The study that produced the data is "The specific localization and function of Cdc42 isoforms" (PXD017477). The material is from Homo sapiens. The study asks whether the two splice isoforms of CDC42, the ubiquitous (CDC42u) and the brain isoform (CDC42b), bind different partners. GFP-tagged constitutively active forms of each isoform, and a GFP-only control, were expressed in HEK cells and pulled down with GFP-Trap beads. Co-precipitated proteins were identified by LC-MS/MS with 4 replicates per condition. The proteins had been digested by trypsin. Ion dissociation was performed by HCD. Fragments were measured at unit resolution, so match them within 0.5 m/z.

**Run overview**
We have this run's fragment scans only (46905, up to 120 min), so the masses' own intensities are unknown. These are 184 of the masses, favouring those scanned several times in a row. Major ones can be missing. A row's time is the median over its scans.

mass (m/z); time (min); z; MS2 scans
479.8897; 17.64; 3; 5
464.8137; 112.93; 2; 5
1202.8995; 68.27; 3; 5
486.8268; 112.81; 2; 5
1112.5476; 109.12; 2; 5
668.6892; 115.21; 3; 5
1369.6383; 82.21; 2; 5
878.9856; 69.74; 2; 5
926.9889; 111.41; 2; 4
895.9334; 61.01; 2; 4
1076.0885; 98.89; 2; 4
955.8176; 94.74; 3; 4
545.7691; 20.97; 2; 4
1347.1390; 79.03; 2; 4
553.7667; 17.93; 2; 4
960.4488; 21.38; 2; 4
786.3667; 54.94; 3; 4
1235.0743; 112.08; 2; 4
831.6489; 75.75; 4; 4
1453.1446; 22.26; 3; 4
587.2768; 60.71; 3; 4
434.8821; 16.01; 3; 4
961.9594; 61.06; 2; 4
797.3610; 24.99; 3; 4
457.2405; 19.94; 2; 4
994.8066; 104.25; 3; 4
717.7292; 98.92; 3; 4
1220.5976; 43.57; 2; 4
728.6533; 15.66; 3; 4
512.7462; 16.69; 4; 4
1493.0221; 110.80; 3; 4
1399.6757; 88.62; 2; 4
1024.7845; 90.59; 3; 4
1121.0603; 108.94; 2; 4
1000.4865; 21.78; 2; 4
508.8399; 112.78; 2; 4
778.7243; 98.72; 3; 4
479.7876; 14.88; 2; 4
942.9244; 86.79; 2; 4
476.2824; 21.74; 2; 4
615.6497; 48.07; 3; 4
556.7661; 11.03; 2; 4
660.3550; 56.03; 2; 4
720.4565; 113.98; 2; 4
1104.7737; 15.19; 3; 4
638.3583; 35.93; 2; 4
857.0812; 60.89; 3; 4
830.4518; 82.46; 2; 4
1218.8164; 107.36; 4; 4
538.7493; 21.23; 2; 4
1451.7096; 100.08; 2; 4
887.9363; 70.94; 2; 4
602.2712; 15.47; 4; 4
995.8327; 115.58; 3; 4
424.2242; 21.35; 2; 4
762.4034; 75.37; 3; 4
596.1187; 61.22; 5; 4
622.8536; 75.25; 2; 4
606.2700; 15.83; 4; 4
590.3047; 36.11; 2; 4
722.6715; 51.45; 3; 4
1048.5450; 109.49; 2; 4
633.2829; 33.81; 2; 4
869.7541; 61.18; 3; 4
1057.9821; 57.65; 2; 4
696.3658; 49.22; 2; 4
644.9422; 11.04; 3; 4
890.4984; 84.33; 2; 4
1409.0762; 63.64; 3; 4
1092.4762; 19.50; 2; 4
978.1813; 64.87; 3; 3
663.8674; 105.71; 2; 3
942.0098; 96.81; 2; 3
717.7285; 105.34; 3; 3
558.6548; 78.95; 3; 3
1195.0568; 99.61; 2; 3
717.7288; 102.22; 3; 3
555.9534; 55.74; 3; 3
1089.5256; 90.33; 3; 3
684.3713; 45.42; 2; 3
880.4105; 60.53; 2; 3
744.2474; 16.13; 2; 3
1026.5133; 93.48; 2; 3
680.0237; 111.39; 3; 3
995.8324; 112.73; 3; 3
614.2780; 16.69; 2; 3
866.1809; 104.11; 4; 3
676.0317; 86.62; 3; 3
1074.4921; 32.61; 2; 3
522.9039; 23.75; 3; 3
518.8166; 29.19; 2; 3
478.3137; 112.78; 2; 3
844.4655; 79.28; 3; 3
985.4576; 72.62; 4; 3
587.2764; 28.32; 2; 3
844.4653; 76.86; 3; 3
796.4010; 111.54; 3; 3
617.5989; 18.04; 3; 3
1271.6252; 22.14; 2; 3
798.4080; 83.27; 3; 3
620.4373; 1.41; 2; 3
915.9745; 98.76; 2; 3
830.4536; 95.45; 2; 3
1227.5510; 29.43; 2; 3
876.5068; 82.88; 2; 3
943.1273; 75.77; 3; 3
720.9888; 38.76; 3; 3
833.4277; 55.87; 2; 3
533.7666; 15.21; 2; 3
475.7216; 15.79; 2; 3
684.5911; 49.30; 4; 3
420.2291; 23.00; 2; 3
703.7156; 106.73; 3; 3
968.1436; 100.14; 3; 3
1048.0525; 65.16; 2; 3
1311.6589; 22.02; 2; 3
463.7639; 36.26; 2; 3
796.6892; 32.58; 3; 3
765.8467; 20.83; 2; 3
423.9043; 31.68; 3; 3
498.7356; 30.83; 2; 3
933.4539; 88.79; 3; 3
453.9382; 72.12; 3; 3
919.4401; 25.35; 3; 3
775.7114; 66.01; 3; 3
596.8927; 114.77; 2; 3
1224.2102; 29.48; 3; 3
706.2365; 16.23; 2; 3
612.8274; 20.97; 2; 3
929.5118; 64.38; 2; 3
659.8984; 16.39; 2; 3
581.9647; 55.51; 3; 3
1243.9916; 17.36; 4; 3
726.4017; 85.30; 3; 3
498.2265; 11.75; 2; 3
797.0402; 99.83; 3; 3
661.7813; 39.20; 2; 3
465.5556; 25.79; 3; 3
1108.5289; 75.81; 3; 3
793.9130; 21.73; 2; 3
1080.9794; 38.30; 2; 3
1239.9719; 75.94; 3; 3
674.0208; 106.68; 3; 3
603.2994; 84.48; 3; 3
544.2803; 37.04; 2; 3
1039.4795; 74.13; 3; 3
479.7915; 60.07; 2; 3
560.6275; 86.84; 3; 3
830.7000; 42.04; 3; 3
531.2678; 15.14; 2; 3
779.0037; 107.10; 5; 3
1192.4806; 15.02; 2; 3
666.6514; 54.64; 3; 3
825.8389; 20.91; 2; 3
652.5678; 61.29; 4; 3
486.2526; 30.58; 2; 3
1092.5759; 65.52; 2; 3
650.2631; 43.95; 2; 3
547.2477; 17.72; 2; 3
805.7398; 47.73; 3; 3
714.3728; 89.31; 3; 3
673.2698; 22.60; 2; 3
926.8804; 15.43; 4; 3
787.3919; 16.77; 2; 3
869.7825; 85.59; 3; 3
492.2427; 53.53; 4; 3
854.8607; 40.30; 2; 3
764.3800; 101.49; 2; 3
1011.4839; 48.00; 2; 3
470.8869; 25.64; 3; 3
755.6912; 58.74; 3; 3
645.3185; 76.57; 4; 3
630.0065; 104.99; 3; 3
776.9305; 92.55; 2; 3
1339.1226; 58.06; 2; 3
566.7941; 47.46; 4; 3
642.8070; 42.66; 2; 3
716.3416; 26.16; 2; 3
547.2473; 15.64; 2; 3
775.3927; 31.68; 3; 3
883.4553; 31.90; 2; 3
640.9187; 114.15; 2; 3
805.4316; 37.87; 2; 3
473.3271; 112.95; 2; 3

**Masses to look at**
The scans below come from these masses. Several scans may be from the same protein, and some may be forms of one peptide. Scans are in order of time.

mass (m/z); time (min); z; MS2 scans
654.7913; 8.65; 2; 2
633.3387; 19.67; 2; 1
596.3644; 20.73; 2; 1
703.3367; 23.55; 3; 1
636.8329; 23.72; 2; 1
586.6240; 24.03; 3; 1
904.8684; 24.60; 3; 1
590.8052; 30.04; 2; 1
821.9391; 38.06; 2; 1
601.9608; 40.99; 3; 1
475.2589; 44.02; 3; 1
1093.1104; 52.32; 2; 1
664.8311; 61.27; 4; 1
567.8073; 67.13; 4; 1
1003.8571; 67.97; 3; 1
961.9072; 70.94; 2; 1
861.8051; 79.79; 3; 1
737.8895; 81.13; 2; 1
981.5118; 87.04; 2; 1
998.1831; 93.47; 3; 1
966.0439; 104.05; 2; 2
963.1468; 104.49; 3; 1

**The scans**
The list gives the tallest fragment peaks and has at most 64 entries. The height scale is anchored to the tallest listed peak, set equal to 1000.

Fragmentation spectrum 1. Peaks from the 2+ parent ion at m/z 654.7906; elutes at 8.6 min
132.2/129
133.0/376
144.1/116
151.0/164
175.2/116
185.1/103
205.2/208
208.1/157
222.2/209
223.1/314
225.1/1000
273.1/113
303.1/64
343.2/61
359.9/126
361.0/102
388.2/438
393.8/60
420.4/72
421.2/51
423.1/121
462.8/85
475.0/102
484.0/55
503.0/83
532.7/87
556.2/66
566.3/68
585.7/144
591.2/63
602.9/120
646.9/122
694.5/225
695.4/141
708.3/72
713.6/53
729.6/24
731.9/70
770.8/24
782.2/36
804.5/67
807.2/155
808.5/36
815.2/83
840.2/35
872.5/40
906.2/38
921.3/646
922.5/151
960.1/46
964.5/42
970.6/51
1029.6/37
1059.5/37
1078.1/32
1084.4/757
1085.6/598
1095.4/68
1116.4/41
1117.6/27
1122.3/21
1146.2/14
Ion assignments: y1+ +R (175.2), y8+ (921.3), y9+ +Y (1084.4), b2+ +SH (225.1), b3+ +Y (388.2), b2-NH3+ (208.1), b7-NH3+ (815.2), b10-H2O+ (1116.4), y8+ M+1 (922.5), y9+ M+1 (1085.6), b10-H2O+ M+1 (1117.6)
Proposed peptide: SHYNINCNSTR, probability 90%

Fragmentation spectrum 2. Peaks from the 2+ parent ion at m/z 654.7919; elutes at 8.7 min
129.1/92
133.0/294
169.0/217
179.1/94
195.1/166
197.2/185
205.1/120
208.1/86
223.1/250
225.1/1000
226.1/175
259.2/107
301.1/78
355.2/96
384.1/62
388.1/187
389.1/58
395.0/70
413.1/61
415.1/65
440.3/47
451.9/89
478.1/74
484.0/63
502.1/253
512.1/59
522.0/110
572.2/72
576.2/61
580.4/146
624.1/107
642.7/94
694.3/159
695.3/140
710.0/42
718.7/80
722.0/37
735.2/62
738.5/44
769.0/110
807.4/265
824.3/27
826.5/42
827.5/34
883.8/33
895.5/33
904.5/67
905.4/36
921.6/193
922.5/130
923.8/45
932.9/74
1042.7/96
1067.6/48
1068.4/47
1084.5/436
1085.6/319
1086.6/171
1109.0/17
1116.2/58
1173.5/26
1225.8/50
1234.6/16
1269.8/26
The same precursor as scan 1 and at about the same time. Recurring here: scan 1's b2+, b3+, y8+ and y9+.
Ion assignments: y5+ (580.4), y6+ +N (694.3), y7+ +I (807.4), y8+ +N (921.6), y9+ +Y (1084.5), b2+ +SH (225.1), b3+ +Y (388.1), b4+ +N (502.1), y2-NH3+ (259.2), y8-NH3+ (904.5), y9-NH3+ (1067.6), b2-NH3+ (208.1), a2+ (197.2), b3+ M+1 (389.1), y8-NH3+ M+1 (905.4), y8+ M+1 (922.5), y9+ M+1 (1085.6)
Proposed peptide: SHYNINCNSTR, probability 90%

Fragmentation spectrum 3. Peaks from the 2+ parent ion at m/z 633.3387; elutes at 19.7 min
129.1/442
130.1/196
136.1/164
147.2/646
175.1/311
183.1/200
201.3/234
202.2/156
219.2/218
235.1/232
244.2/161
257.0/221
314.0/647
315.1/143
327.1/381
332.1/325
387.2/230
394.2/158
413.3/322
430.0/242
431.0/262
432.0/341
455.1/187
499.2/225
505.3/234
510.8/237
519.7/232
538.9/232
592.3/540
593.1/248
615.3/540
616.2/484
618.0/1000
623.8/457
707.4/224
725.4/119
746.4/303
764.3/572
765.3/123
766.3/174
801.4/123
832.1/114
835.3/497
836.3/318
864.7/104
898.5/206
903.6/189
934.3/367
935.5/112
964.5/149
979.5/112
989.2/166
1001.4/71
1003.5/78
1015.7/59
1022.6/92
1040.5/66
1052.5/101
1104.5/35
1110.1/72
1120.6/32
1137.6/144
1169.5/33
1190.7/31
Ion assignments: y1+ +K (147.2), y7+ (864.7), y8+ +D (979.5), y10+ +GT (1137.6), b8+ (903.6), y1-H2O+ (129.1), y10-NH3+ (1120.6)
Proposed peptide: KGTDVM[+15.9949]VRCLK, probability 90%

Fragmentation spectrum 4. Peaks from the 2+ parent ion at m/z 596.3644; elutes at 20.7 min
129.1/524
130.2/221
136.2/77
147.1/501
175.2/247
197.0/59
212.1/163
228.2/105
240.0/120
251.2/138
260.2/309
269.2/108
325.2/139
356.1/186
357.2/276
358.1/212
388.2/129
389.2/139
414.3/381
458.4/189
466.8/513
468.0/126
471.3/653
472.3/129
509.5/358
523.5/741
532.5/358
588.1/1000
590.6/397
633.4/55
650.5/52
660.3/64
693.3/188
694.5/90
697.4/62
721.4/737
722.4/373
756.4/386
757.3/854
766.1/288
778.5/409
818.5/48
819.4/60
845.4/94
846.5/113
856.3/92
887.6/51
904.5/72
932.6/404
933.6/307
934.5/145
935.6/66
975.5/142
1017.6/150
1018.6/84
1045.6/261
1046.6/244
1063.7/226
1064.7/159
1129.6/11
Ion assignments: y1+ +K (147.1), y2+ +L (260.2), y4+ +PN (471.3), y7+ +PPL (778.5), y9+ +ER (1063.7), y9++ (532.5), b3+ +KER (414.3), b6+ +PPL (721.4), b7+ +P (818.5), b8+ +N (932.6), b8++ (466.8), b9+ +L (1045.6), y1-H2O+ (129.1), y3-NH3+ (357.2), b2-H2O+ (240.0), a8+ (904.5), b9++ or y9-H2O++ (523.5), y4+ M+1 (472.3), b6+ M+1 (722.4), b8+ M+1 (933.6), y9+ M+1 (1064.7)
Proposed peptide: KERPPLPNLK, probability 99%

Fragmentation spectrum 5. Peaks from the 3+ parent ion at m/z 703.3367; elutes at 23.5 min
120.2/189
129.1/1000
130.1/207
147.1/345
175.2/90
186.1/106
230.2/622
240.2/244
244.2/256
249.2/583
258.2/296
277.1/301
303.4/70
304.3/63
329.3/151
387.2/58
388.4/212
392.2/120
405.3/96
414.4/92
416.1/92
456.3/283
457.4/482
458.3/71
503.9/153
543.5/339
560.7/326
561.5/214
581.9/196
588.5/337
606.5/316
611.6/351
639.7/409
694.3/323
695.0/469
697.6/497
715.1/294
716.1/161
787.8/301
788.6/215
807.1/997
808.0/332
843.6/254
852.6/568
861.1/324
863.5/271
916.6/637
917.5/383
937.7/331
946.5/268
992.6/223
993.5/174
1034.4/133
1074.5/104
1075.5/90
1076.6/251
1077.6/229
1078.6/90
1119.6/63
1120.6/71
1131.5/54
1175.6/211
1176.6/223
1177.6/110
Ion assignments: y1+ +K (147.1), y5+ (588.5), y8+ +ETQ (946.5), y9+ +Q (1074.5), y10++ +H (606.5), y13++ +FTD (787.8), y14++ +E (852.6), y15++ +K (916.6), y15+++ (611.6), b2+ +FE (277.1), b3+ +K (405.3), b8+ (1034.4), b9++ +Q (581.9), b14++ (861.1), y1-H2O+ (129.1), y2-NH3+ (258.2), y14-H2O++ (843.6), b3-H2O+ (387.2), a2+ (249.2), y3+ or b9+++ (388.4), p-H2O+++ (697.6), imm F (120.2), y9+ M+1 (1075.5)
Proposed peptide: FEKEFTDHQETQAELQK, probability 99%

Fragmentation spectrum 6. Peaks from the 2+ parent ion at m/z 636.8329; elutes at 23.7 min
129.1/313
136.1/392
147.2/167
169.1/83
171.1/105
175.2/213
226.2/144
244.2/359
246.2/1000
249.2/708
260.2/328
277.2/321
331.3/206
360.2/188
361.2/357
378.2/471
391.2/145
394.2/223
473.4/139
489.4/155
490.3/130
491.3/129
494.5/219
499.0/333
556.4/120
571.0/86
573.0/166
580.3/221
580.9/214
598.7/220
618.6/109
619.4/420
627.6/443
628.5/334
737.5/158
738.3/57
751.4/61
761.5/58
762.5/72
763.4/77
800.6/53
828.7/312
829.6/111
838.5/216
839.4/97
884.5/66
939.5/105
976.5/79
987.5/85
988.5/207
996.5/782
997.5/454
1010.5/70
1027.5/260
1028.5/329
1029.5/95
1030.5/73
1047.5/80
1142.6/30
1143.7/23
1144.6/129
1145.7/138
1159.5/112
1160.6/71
Ion assignments: y1+ +R (175.2), y2+ +A (246.2), y3+ +D (361.2), y4+ +K (489.4), y6+ +TF (737.5), y7+ +T (838.5), y8+ +T (939.5), y9+ +G (996.5), y9++ (499.0), y10+ +Y (1159.5), y10++ (580.3), b2+ +LY (277.2), b9+ (1027.5), y6-H2O++ (360.2), y10-NH3+ (1142.6), b9-NH3+ (1010.5), a2+ (249.2), a8+ (884.5), y5-NH3+ or b6-H2O+ (619.4), p-H2O++ (627.6), imm Y (136.1), y6+ M+1 (738.3), y7+ M+1 (839.4), y9+ M+1 (997.5), y10-NH3+ M+1 (1143.7), y10+ M+1 (1160.6)
Proposed peptide: LYGTTTFKDAR, probability 99%

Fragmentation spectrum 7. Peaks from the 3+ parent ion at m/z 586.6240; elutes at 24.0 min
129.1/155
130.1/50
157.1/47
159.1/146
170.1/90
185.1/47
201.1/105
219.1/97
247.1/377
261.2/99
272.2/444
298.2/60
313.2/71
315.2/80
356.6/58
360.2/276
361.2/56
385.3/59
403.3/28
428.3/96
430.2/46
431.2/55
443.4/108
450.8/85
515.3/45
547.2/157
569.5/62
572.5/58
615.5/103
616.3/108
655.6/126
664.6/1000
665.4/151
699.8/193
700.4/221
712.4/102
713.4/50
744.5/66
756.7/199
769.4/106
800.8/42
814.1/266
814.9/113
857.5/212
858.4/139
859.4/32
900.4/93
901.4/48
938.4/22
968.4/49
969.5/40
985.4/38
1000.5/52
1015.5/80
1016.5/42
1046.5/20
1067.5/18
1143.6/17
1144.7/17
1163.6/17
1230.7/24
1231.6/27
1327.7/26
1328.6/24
Ion assignments: y2+ +NK (261.2), y6+ (712.4), y7+ +G (769.4), y7++ (385.3), y8+ +M (900.4), y8++ (450.8), y9+ +D (1015.5), y11+ +SK (1230.7), y12+ +P (1327.7), y12++ (664.6), y12+++ (443.4), y13++ +A (699.8), y14++ +L (756.7), y15++ +D (814.1), b2+ +MD (247.1), b3+ +L (360.2), b4+ +A (431.2), b8++ (430.2), b10+ +MG (1046.5), y1-H2O+ (129.1), y12-H2O++ (655.6), a2+ (219.1), a4+ (403.3), b3+ M+1 (361.2), y6+ M+1 (713.4), y8+ M+1 (901.4), y9+ M+1 (1016.5), y12+ M+1 (1328.6)
Proposed peptide: MDLAPSKDMGPPKENK, probability 99%

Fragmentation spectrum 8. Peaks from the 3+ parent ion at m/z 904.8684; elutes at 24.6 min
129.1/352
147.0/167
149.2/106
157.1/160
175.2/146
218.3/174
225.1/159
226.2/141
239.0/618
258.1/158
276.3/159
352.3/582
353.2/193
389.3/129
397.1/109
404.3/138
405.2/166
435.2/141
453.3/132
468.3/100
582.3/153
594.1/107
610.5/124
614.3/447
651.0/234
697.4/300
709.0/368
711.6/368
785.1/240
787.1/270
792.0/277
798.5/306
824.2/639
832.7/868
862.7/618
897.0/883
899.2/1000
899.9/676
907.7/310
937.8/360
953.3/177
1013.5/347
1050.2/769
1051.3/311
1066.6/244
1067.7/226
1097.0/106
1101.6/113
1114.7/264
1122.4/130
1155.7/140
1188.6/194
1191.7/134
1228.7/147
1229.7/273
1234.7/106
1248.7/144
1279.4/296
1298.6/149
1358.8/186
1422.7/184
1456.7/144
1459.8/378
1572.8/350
Ion assignments: y1+ +K (147.0), y2+ +A (218.3), y4+ +AD (404.3), y6+ +PI (614.3), y10+ (1066.6), b6+ (582.3), b8++ +AR (405.2), b12++ (610.5), b16++ (824.2), b18++ +VK (937.8), b20++ +PK (1050.2), b22++ +PI (1155.7), b24+++ +AD (832.7), a12+ (1191.7), a1+ or y1-H2O+ (129.1), p-H2O+++ (899.2)
Proposed peptide: RPAVASARPSILPSKDVKPKPIADAK, probability 90%

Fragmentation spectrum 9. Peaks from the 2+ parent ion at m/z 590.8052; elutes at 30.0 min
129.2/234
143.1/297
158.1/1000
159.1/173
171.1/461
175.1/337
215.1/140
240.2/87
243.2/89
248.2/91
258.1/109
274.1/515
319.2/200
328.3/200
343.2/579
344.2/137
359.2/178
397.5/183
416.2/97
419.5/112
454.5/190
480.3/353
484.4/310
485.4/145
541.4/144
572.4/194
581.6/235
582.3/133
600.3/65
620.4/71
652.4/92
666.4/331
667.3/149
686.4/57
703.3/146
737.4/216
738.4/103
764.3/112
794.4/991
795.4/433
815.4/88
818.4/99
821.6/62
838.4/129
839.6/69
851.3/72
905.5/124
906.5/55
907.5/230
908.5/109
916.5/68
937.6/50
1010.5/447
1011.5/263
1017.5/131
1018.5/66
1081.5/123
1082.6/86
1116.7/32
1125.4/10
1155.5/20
Ion assignments: y1+ +R (175.1), y3+ +PA (343.2), y4+ +H (480.3), y5+ +W (666.4), y6+ +A (737.4), y7+ +G (794.4), y8+ +I (907.5), y8++ (454.5), y9+ +C (1010.5), y10+ +A (1081.5), y10++ (541.4), b2+ +VA (171.1), b3+ +C (274.1), b8+ (838.4), y1-NH3+ (158.1), a2+ (143.1), a4+ (359.2), a5+ (416.2), imm W (159.1), y5+ M+1 (667.3), y6+ M+1 (738.4), y7+ M+1 (795.4), b8+ M+1 (839.6), y8+ M+1 (908.5), y9+ M+1 (1011.5), y10+ M+1 (1082.6)
Proposed peptide: VACIGAWHPAR, probability 90%

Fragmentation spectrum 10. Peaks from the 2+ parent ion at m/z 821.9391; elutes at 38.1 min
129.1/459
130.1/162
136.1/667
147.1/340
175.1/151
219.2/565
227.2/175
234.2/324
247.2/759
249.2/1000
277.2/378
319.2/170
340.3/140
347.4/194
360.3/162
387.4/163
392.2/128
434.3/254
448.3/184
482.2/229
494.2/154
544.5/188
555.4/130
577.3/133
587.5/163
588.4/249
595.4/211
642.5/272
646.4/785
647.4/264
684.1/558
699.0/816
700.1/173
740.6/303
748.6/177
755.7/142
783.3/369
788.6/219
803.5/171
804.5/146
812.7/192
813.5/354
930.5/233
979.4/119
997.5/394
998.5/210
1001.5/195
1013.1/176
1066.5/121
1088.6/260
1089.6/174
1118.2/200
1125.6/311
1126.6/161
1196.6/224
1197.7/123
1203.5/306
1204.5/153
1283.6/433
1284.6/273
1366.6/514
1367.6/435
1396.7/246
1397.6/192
Ion assignments: y1+ +K (147.1), y2+ +S (234.2), y3+ +L (347.4), y4+ +T (448.3), y5+ +E (577.3), y6+ +Y (740.6), y8+ +EQ (997.5), y9+ +K (1125.6), y10+ +A (1196.6), y11+ +S (1283.6), y11++ (642.5), y12+ +I (1396.7), y12++ (699.0), y13++ +V (748.6), b2+ +FV (247.2), b3+ +I (360.3), b6+ +SAK (646.4), b9+ +EQY (1066.5), y1-H2O+ (129.1), a2+ (219.2), imm Y (136.1), b6+ M+1 (647.4), y8+ M+1 (998.5), y9+ M+1 (1126.6), y10+ M+1 (1197.7), y11+ M+1 (1284.6), y12+ M+1 (1397.6)
Proposed peptide: FVISAKEQYETLSK, probability 99%

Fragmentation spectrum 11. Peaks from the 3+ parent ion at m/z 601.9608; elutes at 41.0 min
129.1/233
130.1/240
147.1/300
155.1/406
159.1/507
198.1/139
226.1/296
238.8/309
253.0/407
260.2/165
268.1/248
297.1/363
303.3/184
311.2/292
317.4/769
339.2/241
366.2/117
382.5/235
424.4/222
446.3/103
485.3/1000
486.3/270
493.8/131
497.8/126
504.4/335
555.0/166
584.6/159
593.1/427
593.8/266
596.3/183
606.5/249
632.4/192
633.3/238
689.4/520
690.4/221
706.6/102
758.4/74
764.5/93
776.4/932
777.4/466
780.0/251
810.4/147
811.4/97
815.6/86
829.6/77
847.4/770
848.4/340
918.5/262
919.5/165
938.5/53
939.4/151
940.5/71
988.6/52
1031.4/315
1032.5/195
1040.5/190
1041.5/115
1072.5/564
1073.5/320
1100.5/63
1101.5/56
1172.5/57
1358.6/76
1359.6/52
Ion assignments: y1+ +K (147.1), y2+ +I (260.2), y3+ +W (446.3), y4+ +F (593.1), y4++ (297.1), y6+ +NC (810.4), y7+ +E (939.4), y8+ +T (1040.5), b4+ (504.4), b4++ (253.0), b5+ +E (633.3), b5++ (317.4), b6+ +M (764.5), b8++ +TE (497.8), b9++ +N (555.0), b10++ +C (606.5), b11+ +F (1358.6), b13++ +WI (829.6), y1-H2O+ (129.1), y1-NH3+ (130.1), b7-H2O++ (424.4), a3+ (339.2), p-H2O+++ (596.3), imm W (159.1), y6+ M+1 (811.4), y7+ M+1 (940.5), y8+ M+1 (1041.5), b11+ M+1 (1359.6)
Proposed peptide: IRPHEMTENCFWIK, probability 90%

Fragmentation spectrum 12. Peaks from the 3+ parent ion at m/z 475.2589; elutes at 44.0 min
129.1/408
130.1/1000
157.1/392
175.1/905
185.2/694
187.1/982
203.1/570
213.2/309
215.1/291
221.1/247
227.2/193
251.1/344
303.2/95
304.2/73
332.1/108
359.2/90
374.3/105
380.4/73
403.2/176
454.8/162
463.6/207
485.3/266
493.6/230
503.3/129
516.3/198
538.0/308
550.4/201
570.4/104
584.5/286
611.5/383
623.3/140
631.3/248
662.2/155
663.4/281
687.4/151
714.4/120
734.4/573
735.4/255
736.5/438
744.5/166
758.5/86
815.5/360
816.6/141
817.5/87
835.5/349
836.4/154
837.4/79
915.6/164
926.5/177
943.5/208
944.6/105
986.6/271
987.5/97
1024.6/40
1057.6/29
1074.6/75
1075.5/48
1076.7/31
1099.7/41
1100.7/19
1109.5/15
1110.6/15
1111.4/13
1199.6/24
Ion assignments: y3+ +NIK (374.3), y4+ +E (503.3), y5+ +K (631.3), y6+ +I (744.5), y7+ +A (815.5), y8+ +Q (943.5), y9+ +M (1074.6), y9++ (538.0), y9+++ (359.2), y10++ +F (611.5), b2+ +TT (203.1), y1-H2O+ (129.1), y4-H2O+ (485.3), y8-NH3+ (926.5), y9-NH3+ (1057.6), b2-H2O+ (185.2), a2+ (175.1), b3-H2O+ or b6-H2O++ (332.1), y7+ M+1 (816.6), y8+ M+1 (944.6), y9+ M+1 (1075.5)
Proposed peptide: TTFMQAIKENIK, probability 99%

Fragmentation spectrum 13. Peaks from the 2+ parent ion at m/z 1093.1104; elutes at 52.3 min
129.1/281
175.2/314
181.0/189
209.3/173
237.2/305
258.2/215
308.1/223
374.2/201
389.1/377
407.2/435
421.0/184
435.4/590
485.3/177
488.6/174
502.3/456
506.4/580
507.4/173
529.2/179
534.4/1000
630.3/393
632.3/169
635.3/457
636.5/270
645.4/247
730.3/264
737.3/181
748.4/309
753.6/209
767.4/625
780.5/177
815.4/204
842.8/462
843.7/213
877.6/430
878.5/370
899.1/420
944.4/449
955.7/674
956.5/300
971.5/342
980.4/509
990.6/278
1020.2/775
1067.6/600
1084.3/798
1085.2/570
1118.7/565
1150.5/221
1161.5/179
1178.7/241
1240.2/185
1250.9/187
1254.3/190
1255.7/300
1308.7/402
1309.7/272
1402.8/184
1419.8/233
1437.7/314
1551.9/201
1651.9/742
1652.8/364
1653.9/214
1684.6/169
Ion assignments: y3+ +LEK (389.1), y4+ +L (502.3), y5+ +Q (630.3), y6+ +H (767.4), y8+ +HY (1067.6), y10+ +LQ (1308.7), y11+ +E (1437.7), y13+ +TL (1651.9), y15++ +HV (944.4), y16++ +A (980.4), b4+ (435.4), b5+ +V (534.4), b6+ +T (635.3), b7+ +L (748.4), b8+ +E (877.6), b9+ +L (990.6), b10+ +Q (1118.7), b11+ +H (1255.7), b15++ (899.1), b16++ +L (955.7), b17++ +E (1020.2), y1-H2O+ (129.1), y2-H2O+ (258.2), y4-NH3+ (485.3), y11-H2O+ (1419.8), b2-H2O+ (209.3), b7-H2O+ (730.3), a5+ (506.4), p-H2O++ (1084.3), y10+ M+1 (1309.7), y13+ M+1 (1652.8)
Proposed peptide: LLAHVTLELQHYHQLLEK, probability 99%

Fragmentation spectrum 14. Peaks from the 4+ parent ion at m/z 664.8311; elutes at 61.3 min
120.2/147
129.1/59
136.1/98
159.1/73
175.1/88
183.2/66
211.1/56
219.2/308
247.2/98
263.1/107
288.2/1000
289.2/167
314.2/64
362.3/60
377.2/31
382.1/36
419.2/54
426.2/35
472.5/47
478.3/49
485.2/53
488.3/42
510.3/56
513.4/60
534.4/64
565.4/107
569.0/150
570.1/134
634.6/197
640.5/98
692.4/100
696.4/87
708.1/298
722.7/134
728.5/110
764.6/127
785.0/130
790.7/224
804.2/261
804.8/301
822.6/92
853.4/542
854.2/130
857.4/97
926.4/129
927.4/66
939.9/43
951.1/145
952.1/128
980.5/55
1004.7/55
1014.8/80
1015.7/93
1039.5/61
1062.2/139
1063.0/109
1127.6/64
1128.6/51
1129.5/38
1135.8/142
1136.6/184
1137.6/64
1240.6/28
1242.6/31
Ion assignments: y1+ +R (175.1), y2+ +I (288.2), y8++ (513.4), y11++ +FEL (708.1), y11+++ (472.5), y12++ +L (764.6), y15++ +EED (951.1), y17+++ +HK (722.7), y19+++ +DE (804.2), y20+++ +F (853.4), b2+ +VF (247.2), b3+ +D (362.3), b9++ (565.4), b10+ +L (1242.6), b18++ (1127.6), b19+++ +D (790.7), a2+ (219.2), a7+ (857.4), y10++ or y15+++ (634.6), imm F (120.2)
Proposed peptide: VFDEHKEEDLFELSHRLEDIR, probability 99%

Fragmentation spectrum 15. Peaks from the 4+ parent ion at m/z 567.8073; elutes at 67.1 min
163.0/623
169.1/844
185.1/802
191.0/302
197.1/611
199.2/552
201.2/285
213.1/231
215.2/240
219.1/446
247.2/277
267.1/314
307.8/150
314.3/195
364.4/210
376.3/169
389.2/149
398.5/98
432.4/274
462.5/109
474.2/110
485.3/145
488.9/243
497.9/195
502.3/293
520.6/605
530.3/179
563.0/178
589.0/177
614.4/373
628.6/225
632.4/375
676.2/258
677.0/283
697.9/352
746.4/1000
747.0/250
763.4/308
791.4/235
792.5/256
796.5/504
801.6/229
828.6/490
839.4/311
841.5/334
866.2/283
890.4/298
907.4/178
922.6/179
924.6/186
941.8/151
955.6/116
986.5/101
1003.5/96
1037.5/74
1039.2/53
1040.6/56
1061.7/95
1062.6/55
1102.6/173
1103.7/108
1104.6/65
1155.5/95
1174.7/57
Ion assignments: y3+ +LEK (389.2), y5+ +PK (614.4), y6++ +L (364.4), y8+ +LD (955.6), y9+ +F (1102.6), y11++ +HL (677.0), y16++ (941.8), b2+ +SC (191.0), b19++ (1061.7), a2+ (163.0), y5++ or b6++ (307.8), y9+ M+1 (1103.7)
Proposed peptide: SCPVVQSSQHLFLDLPKLEK, probability 90%

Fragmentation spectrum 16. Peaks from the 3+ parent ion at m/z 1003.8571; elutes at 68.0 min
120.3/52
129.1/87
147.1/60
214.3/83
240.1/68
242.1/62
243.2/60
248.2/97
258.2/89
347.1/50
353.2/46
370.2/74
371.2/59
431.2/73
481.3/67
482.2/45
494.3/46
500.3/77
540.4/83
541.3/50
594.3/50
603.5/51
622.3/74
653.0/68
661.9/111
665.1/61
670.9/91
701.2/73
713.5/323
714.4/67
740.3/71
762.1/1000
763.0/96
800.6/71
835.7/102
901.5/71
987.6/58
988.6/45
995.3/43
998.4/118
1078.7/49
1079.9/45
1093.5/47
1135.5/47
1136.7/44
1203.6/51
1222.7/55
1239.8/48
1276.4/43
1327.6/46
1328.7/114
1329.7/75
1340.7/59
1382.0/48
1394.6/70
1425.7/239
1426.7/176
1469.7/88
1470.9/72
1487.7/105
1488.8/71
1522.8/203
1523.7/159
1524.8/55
Ion assignments: y1+ +K (147.1), y2+ +T (248.2), y3+ +V (347.1), y5+ +KF (622.3), y8+ +LHD (987.6), y11+ +PED (1328.7), y12+ +P (1425.7), y12++ (713.5), y13+ +P (1522.8), y13++ (762.1), y14++ +F (835.7), y19++ (1135.5), b2+ +QL (242.1), b3+ +Q (370.2), b6+ +QLE (740.3), b10+ (1239.8), b11+ +T (1340.7), b11++ (670.9), b12+ +F (1487.7), y1-H2O+ (129.1), b3-NH3+ (353.2), b4-NH3+ (481.3), b5-NH3+ (594.3), b10-NH3+ (1222.7), b11-H2O++ (661.9), b12-H2O+ (1469.7), a2+ (214.3), y8+ M+1 (988.6), y11+ M+1 (1329.7), y12+ M+1 (1426.7), b12-H2O+ M+1 (1470.9), b12+ M+1 (1488.8), y13+ M+1 (1523.7)
Proposed peptide: QLQQLEKELETFPPPEDLHDKFVTK, probability 99%

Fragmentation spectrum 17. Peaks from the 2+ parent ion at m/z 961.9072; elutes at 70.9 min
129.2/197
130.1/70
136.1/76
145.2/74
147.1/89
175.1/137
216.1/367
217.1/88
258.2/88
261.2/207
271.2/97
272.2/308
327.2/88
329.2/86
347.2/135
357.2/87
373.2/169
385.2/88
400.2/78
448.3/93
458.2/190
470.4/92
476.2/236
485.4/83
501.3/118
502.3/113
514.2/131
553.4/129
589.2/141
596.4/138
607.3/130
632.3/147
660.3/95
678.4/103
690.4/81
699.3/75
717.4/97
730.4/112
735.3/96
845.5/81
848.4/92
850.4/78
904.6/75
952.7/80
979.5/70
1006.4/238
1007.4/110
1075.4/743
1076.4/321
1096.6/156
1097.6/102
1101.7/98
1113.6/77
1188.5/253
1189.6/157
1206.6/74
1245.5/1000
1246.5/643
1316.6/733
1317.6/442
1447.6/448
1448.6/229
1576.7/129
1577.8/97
Ion assignments: none made
Proposed peptide: unassigned

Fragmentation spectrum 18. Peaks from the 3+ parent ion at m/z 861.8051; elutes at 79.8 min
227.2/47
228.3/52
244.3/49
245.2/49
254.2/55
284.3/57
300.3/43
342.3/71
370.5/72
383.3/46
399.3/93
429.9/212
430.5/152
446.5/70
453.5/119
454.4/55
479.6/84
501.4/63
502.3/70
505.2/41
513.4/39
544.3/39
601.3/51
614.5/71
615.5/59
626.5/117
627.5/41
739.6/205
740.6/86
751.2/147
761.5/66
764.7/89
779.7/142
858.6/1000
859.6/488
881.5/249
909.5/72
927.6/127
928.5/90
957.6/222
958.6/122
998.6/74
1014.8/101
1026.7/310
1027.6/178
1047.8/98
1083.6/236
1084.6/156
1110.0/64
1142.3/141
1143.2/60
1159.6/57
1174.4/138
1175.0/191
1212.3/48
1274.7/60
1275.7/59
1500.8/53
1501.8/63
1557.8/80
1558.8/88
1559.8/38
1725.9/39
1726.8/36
Ion assignments: y2+ +PK (244.3), y4+ +TR (501.4), y5+ +L (614.5), y6+ +F (761.5), y7+ +P (858.6), y7++ (429.9), y8+ +V (957.6), y8++ (479.6), y10+ +CV (1159.6), y11+ +D (1274.7), y13+ +PE (1500.8), y13++ (751.2), y14+ +G (1557.8), y14++ (779.7), b5+ (513.4), b6+ +L (626.5), b7+ +I (739.6), b7++ (370.5), b9+ +ST (927.6), b10+ +V (1026.7), b11+ +G (1083.6), b15++ (764.7), b17+ +VV (1725.9), y2-NH3+ (227.2), y3-NH3+ (383.3), b9-H2O+ (909.5), a10+ (998.6), b6+ M+1 (627.5), b7+ M+1 (740.6), y7+ M+1 (859.6), b9+ M+1 (928.5), y8+ M+1 (958.6), b10+ M+1 (1027.6), b11+ M+1 (1084.6), y11+ M+1 (1275.7), y14+ M+1 (1558.8), b17+ M+1 (1726.8)
Proposed peptide: GRAEVLISTVGPEDCVVPFLTRPK, probability 90%

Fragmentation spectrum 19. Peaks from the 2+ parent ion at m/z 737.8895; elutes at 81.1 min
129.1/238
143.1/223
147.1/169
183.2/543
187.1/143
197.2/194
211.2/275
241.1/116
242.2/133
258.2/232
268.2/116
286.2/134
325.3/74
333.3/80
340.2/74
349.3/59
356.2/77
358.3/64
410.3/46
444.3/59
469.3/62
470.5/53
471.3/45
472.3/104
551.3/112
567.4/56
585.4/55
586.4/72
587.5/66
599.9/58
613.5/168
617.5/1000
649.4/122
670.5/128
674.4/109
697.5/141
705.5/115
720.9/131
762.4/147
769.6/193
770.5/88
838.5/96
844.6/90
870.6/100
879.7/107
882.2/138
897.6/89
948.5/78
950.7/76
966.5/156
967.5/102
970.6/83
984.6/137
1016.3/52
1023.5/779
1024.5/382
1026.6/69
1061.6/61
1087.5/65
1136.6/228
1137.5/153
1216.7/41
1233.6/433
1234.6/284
Ion assignments: y1+ +K (147.1), y3+ +AD (333.3), y6+ +CNV (649.4), y7+ +L (762.4), y9+ +GF (966.5), y10+ +G (1023.5), y11+ +L (1136.6), y12+ +P (1233.6), y12++ (617.5), b2+ +AA (143.1), b3+ +V (242.2), y1-H2O+ (129.1), y9-H2O+ (948.5), y12-NH3+ (1216.7), b11-NH3+ (1026.6), y9+ M+1 (967.5), y10+ M+1 (1024.5), y11+ M+1 (1137.5), y12+ M+1 (1234.6)
Proposed peptide: AAVPLGGFLCNVADK, probability 90%

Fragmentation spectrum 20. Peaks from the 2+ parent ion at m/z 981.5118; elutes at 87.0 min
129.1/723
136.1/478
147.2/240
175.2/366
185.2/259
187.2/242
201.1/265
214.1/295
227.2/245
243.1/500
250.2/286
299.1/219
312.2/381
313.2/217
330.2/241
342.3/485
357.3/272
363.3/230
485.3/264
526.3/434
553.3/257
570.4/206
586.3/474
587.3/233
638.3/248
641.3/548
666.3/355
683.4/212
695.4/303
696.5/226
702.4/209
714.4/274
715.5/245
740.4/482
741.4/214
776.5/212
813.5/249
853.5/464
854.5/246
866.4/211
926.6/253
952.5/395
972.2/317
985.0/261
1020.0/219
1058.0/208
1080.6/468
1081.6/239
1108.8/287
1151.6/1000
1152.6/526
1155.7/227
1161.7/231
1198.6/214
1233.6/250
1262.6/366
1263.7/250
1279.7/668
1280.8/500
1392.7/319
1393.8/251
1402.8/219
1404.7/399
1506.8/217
Ion assignments: y1+ +K (147.2), y2+ +C (250.2), y3+ +L (363.3), y4+ +Y (526.3), y5+ +D (641.3), y6+ +V (740.4), y7+ +I (853.5), y8+ +V (952.5), y9+ +Q (1080.6), y10+ +A (1151.6), y11+ +Q (1279.7), y12+ +L (1392.7), y13+ +N (1506.8), b2+ +VN (214.1), b3+ +Q (342.3), b5+ +NN (570.4), b6+ +L (683.4), y1-H2O+ (129.1), y11-NH3+ (1262.6), b5-NH3+ (553.3), b6-NH3+ (666.3), p-H2O++ (972.2), imm Y (136.1), y6+ M+1 (741.4), y7+ M+1 (854.5), y9+ M+1 (1081.6), y10+ M+1 (1152.6), y11-NH3+ M+1 (1263.7), y11+ M+1 (1280.8), y12+ M+1 (1393.8)
Proposed peptide: VNQNNLQAQVIVDYLCK, probability 90%

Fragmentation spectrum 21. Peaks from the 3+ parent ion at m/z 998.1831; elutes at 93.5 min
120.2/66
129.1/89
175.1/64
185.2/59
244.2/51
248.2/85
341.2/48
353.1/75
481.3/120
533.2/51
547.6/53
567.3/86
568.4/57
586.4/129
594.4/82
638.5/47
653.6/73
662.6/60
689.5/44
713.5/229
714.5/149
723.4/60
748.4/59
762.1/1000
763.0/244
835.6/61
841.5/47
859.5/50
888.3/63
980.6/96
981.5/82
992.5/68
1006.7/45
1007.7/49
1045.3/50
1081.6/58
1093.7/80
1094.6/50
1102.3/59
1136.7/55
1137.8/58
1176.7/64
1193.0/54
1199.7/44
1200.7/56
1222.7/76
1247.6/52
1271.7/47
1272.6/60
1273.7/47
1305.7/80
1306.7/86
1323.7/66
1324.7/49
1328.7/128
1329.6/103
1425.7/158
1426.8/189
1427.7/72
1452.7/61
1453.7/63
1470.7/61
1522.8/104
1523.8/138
Compared with scan 16, this peptide measures about 17.02 Da lighter. Recurring here: that scan's y2+, y11+, y12+, y12++, y13+, y13++ and y14++. Shifted by that mass, divided by the ion's charge: that scan's b3+ to 353.1, b6+ to 723.4, b10+ to 1222.7, b11++ to 662.6, b12+ to 1470.7.
Ion assignments: y2+ +TK (248.2), y11+ (1328.7), y12+ +P (1425.7), y12++ (713.5), y13+ +P (1522.8), y13++ (762.1), y14++ +F (835.6), b3+ +(-17.03)-QLQ (353.1), b4+ +Q (481.3), b5+ +L (594.4), b6+ +E (723.4), b8+ +KE (980.6), b9+ +L (1093.7), b10+ +E (1222.7), b11++ +T (662.6), b12+ +F (1470.7), y1-H2O+ (129.1), b11-H2O+ (1305.7), b11-NH3+ (1306.7), b12-NH3+ (1453.7), imm F (120.2), b9+ M+1 (1094.6), y11+ M+1 (1329.6)
Proposed peptide: (-17.03)-QLQQLEKELETFPPPEDLHDKFVTK, probability 99%

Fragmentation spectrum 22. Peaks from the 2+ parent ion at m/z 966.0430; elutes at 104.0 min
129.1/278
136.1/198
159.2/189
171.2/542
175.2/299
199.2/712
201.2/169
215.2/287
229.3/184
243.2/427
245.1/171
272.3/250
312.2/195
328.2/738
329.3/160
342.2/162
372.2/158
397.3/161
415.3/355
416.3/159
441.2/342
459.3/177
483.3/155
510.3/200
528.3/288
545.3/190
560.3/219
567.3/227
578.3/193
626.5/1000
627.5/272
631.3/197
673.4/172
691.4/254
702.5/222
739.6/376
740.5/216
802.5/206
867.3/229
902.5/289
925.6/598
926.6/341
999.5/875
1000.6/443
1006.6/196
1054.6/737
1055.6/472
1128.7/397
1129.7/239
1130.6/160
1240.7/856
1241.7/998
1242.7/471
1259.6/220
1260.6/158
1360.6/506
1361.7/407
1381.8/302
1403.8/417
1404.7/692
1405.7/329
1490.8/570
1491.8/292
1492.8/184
Ion assignments: y1+ +R (175.2), y3+ +LK (416.3), y5+ +PL (626.5), y6+ +L (739.6), y7+ +W (925.6), y8+ +E (1054.6), y9+ +W (1240.7), y10+ +Y (1403.8), y10++ (702.5), y11+ +S (1490.8), y12++ +L (802.5), y13++ +E (867.3), b2+ +VV (199.2), b3+ +E (328.2), b4+ +L (441.2), b5+ +S (528.3), b6+ +Y (691.4), b8+ +WE (1006.6), b5-H2O+ (510.3), b6-H2O+ (673.4), a2+ (171.2), imm Y (136.1), imm W (159.2), y5+ M+1 (627.5), y6+ M+1 (740.5), y7+ M+1 (926.6), y8+ M+1 (1055.6), y11+ M+1 (1491.8)
Proposed peptide: VVELSYWEWLPLLKR, probability 99%

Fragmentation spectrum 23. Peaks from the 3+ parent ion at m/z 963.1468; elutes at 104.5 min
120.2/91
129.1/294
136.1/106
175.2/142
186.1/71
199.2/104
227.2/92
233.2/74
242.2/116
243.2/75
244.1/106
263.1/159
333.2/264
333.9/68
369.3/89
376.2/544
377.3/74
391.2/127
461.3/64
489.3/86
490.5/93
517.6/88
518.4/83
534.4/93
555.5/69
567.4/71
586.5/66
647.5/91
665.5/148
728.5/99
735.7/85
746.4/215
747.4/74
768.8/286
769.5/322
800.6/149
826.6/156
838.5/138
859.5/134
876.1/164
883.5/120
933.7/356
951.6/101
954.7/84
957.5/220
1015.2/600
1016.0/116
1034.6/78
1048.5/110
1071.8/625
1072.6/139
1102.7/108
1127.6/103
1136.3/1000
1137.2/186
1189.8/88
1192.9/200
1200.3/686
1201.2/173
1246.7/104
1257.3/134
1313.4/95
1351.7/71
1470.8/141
Ion assignments: y1+ +R (175.2), y5+ (665.5), y5++ (333.2), y9++ (555.5), y14++ (768.8), y15++ +D (826.6), y17++ +TL (933.7), y18++ +Y (1015.2), y19++ +L (1071.8), y20++ +E (1136.3), y21++ +K (1200.3), y21+++ (800.6), y22+++ +L (838.5), y23++ +L (1313.4), y23+++ (876.1), b2+ +FD (263.1), b3+ +L (376.2), b4+ +L (489.3), b6+ +KE (746.4), b7+ +L (859.5), b11+ (1351.7), b17++ (954.7), y5-H2O+ (647.5), b6-H2O+ (728.5), a4+ (461.3), p-H2O+++ (957.5), imm F (120.2), imm Y (136.1), b3+ M+1 (377.3), b6+ M+1 (747.4)
Proposed peptide: FDLLKELYTLDGTVGIECPDYRGNR, probability 90%

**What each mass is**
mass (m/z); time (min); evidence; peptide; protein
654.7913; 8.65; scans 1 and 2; SHYNINCNSTR; DIAPH3
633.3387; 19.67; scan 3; KGTDVM[+15.9949]VRCLK; GTF3C1
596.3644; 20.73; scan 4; KERPPLPNLK; DIAPH3
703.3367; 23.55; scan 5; FEKEFTDHQETQAELQK; DIAPH3
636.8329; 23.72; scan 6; LYGTTTFKDAR; EXOC6B
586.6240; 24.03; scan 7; MDLAPSKDMGPPKENK; MAP4
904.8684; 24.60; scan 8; RPAVASARPSILPSKDVKPKPIADAK; MAP4
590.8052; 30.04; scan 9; VACIGAWHPAR; RPL3 (or a close relative)
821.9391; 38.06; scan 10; FVISAKEQYETLSK; DIAPH3
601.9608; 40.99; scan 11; IRPHEMTENCFWIK; DIAPH3
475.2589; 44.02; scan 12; TTFMQAIKENIK; DIAPH3
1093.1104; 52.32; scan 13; LLAHVTLELQHYHQLLEK; MARS1
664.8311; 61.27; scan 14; VFDEHKEEDLFELSHRLEDIR; DIAPH3
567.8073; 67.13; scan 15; SCPVVQSSQHLFLDLPKLEK; MARS1
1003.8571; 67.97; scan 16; QLQQLEKELETFPPPEDLHDKFVTK; DIAPH3
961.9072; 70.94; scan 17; not assigned; -
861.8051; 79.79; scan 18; GRAEVLISTVGPEDCVVPFLTRPK; MARS1
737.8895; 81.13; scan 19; AAVPLGGFLCNVADK; FASTKD5
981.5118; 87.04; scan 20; VNQNNLQAQVIVDYLCK; FASTKD5
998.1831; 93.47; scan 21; (-17.03)-QLQQLEKELETFPPPEDLHDKFVTK; DIAPH3
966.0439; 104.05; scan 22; VVELSYWEWLPLLKR; FASTKD5
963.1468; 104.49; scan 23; FDLLKELYTLDGTVGIECPDYRGNR; FASTKD5

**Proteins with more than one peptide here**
- Scans 1, 2, 4, 5, 10, 11, 12, 14, 16 and 21: 8 peptides of Protein diaphanous homolog 3 (DIAPH3, Q9NSV4). These scans cover residues 85-94, 391-411, 516-532, 654-667, 928-952, 956-969, 1006-1017 and 1119-1129 of its 1193 residues.
- Scans 7 and 8: 2 peptides of Microtubule-associated protein 4 (MAP4, P27816). These scans cover residues 362-377 and 755-780 of its 1152 residues.
- Scans 13, 15 and 18: 3 peptides of Methionine--tRNA ligase, cytoplasmic (MARS1, P56192). These scans cover residues 24-47, 440-459 and 681-698 of its 900 residues.
- Scans 19, 20, 22 and 23: 4 peptides of FAST kinase domain-containing protein 5, mitochondrial (FASTKD5, Q7L8L6). These scans cover residues 153-169, 508-532, 661-675 and 732-746 of its 764 residues.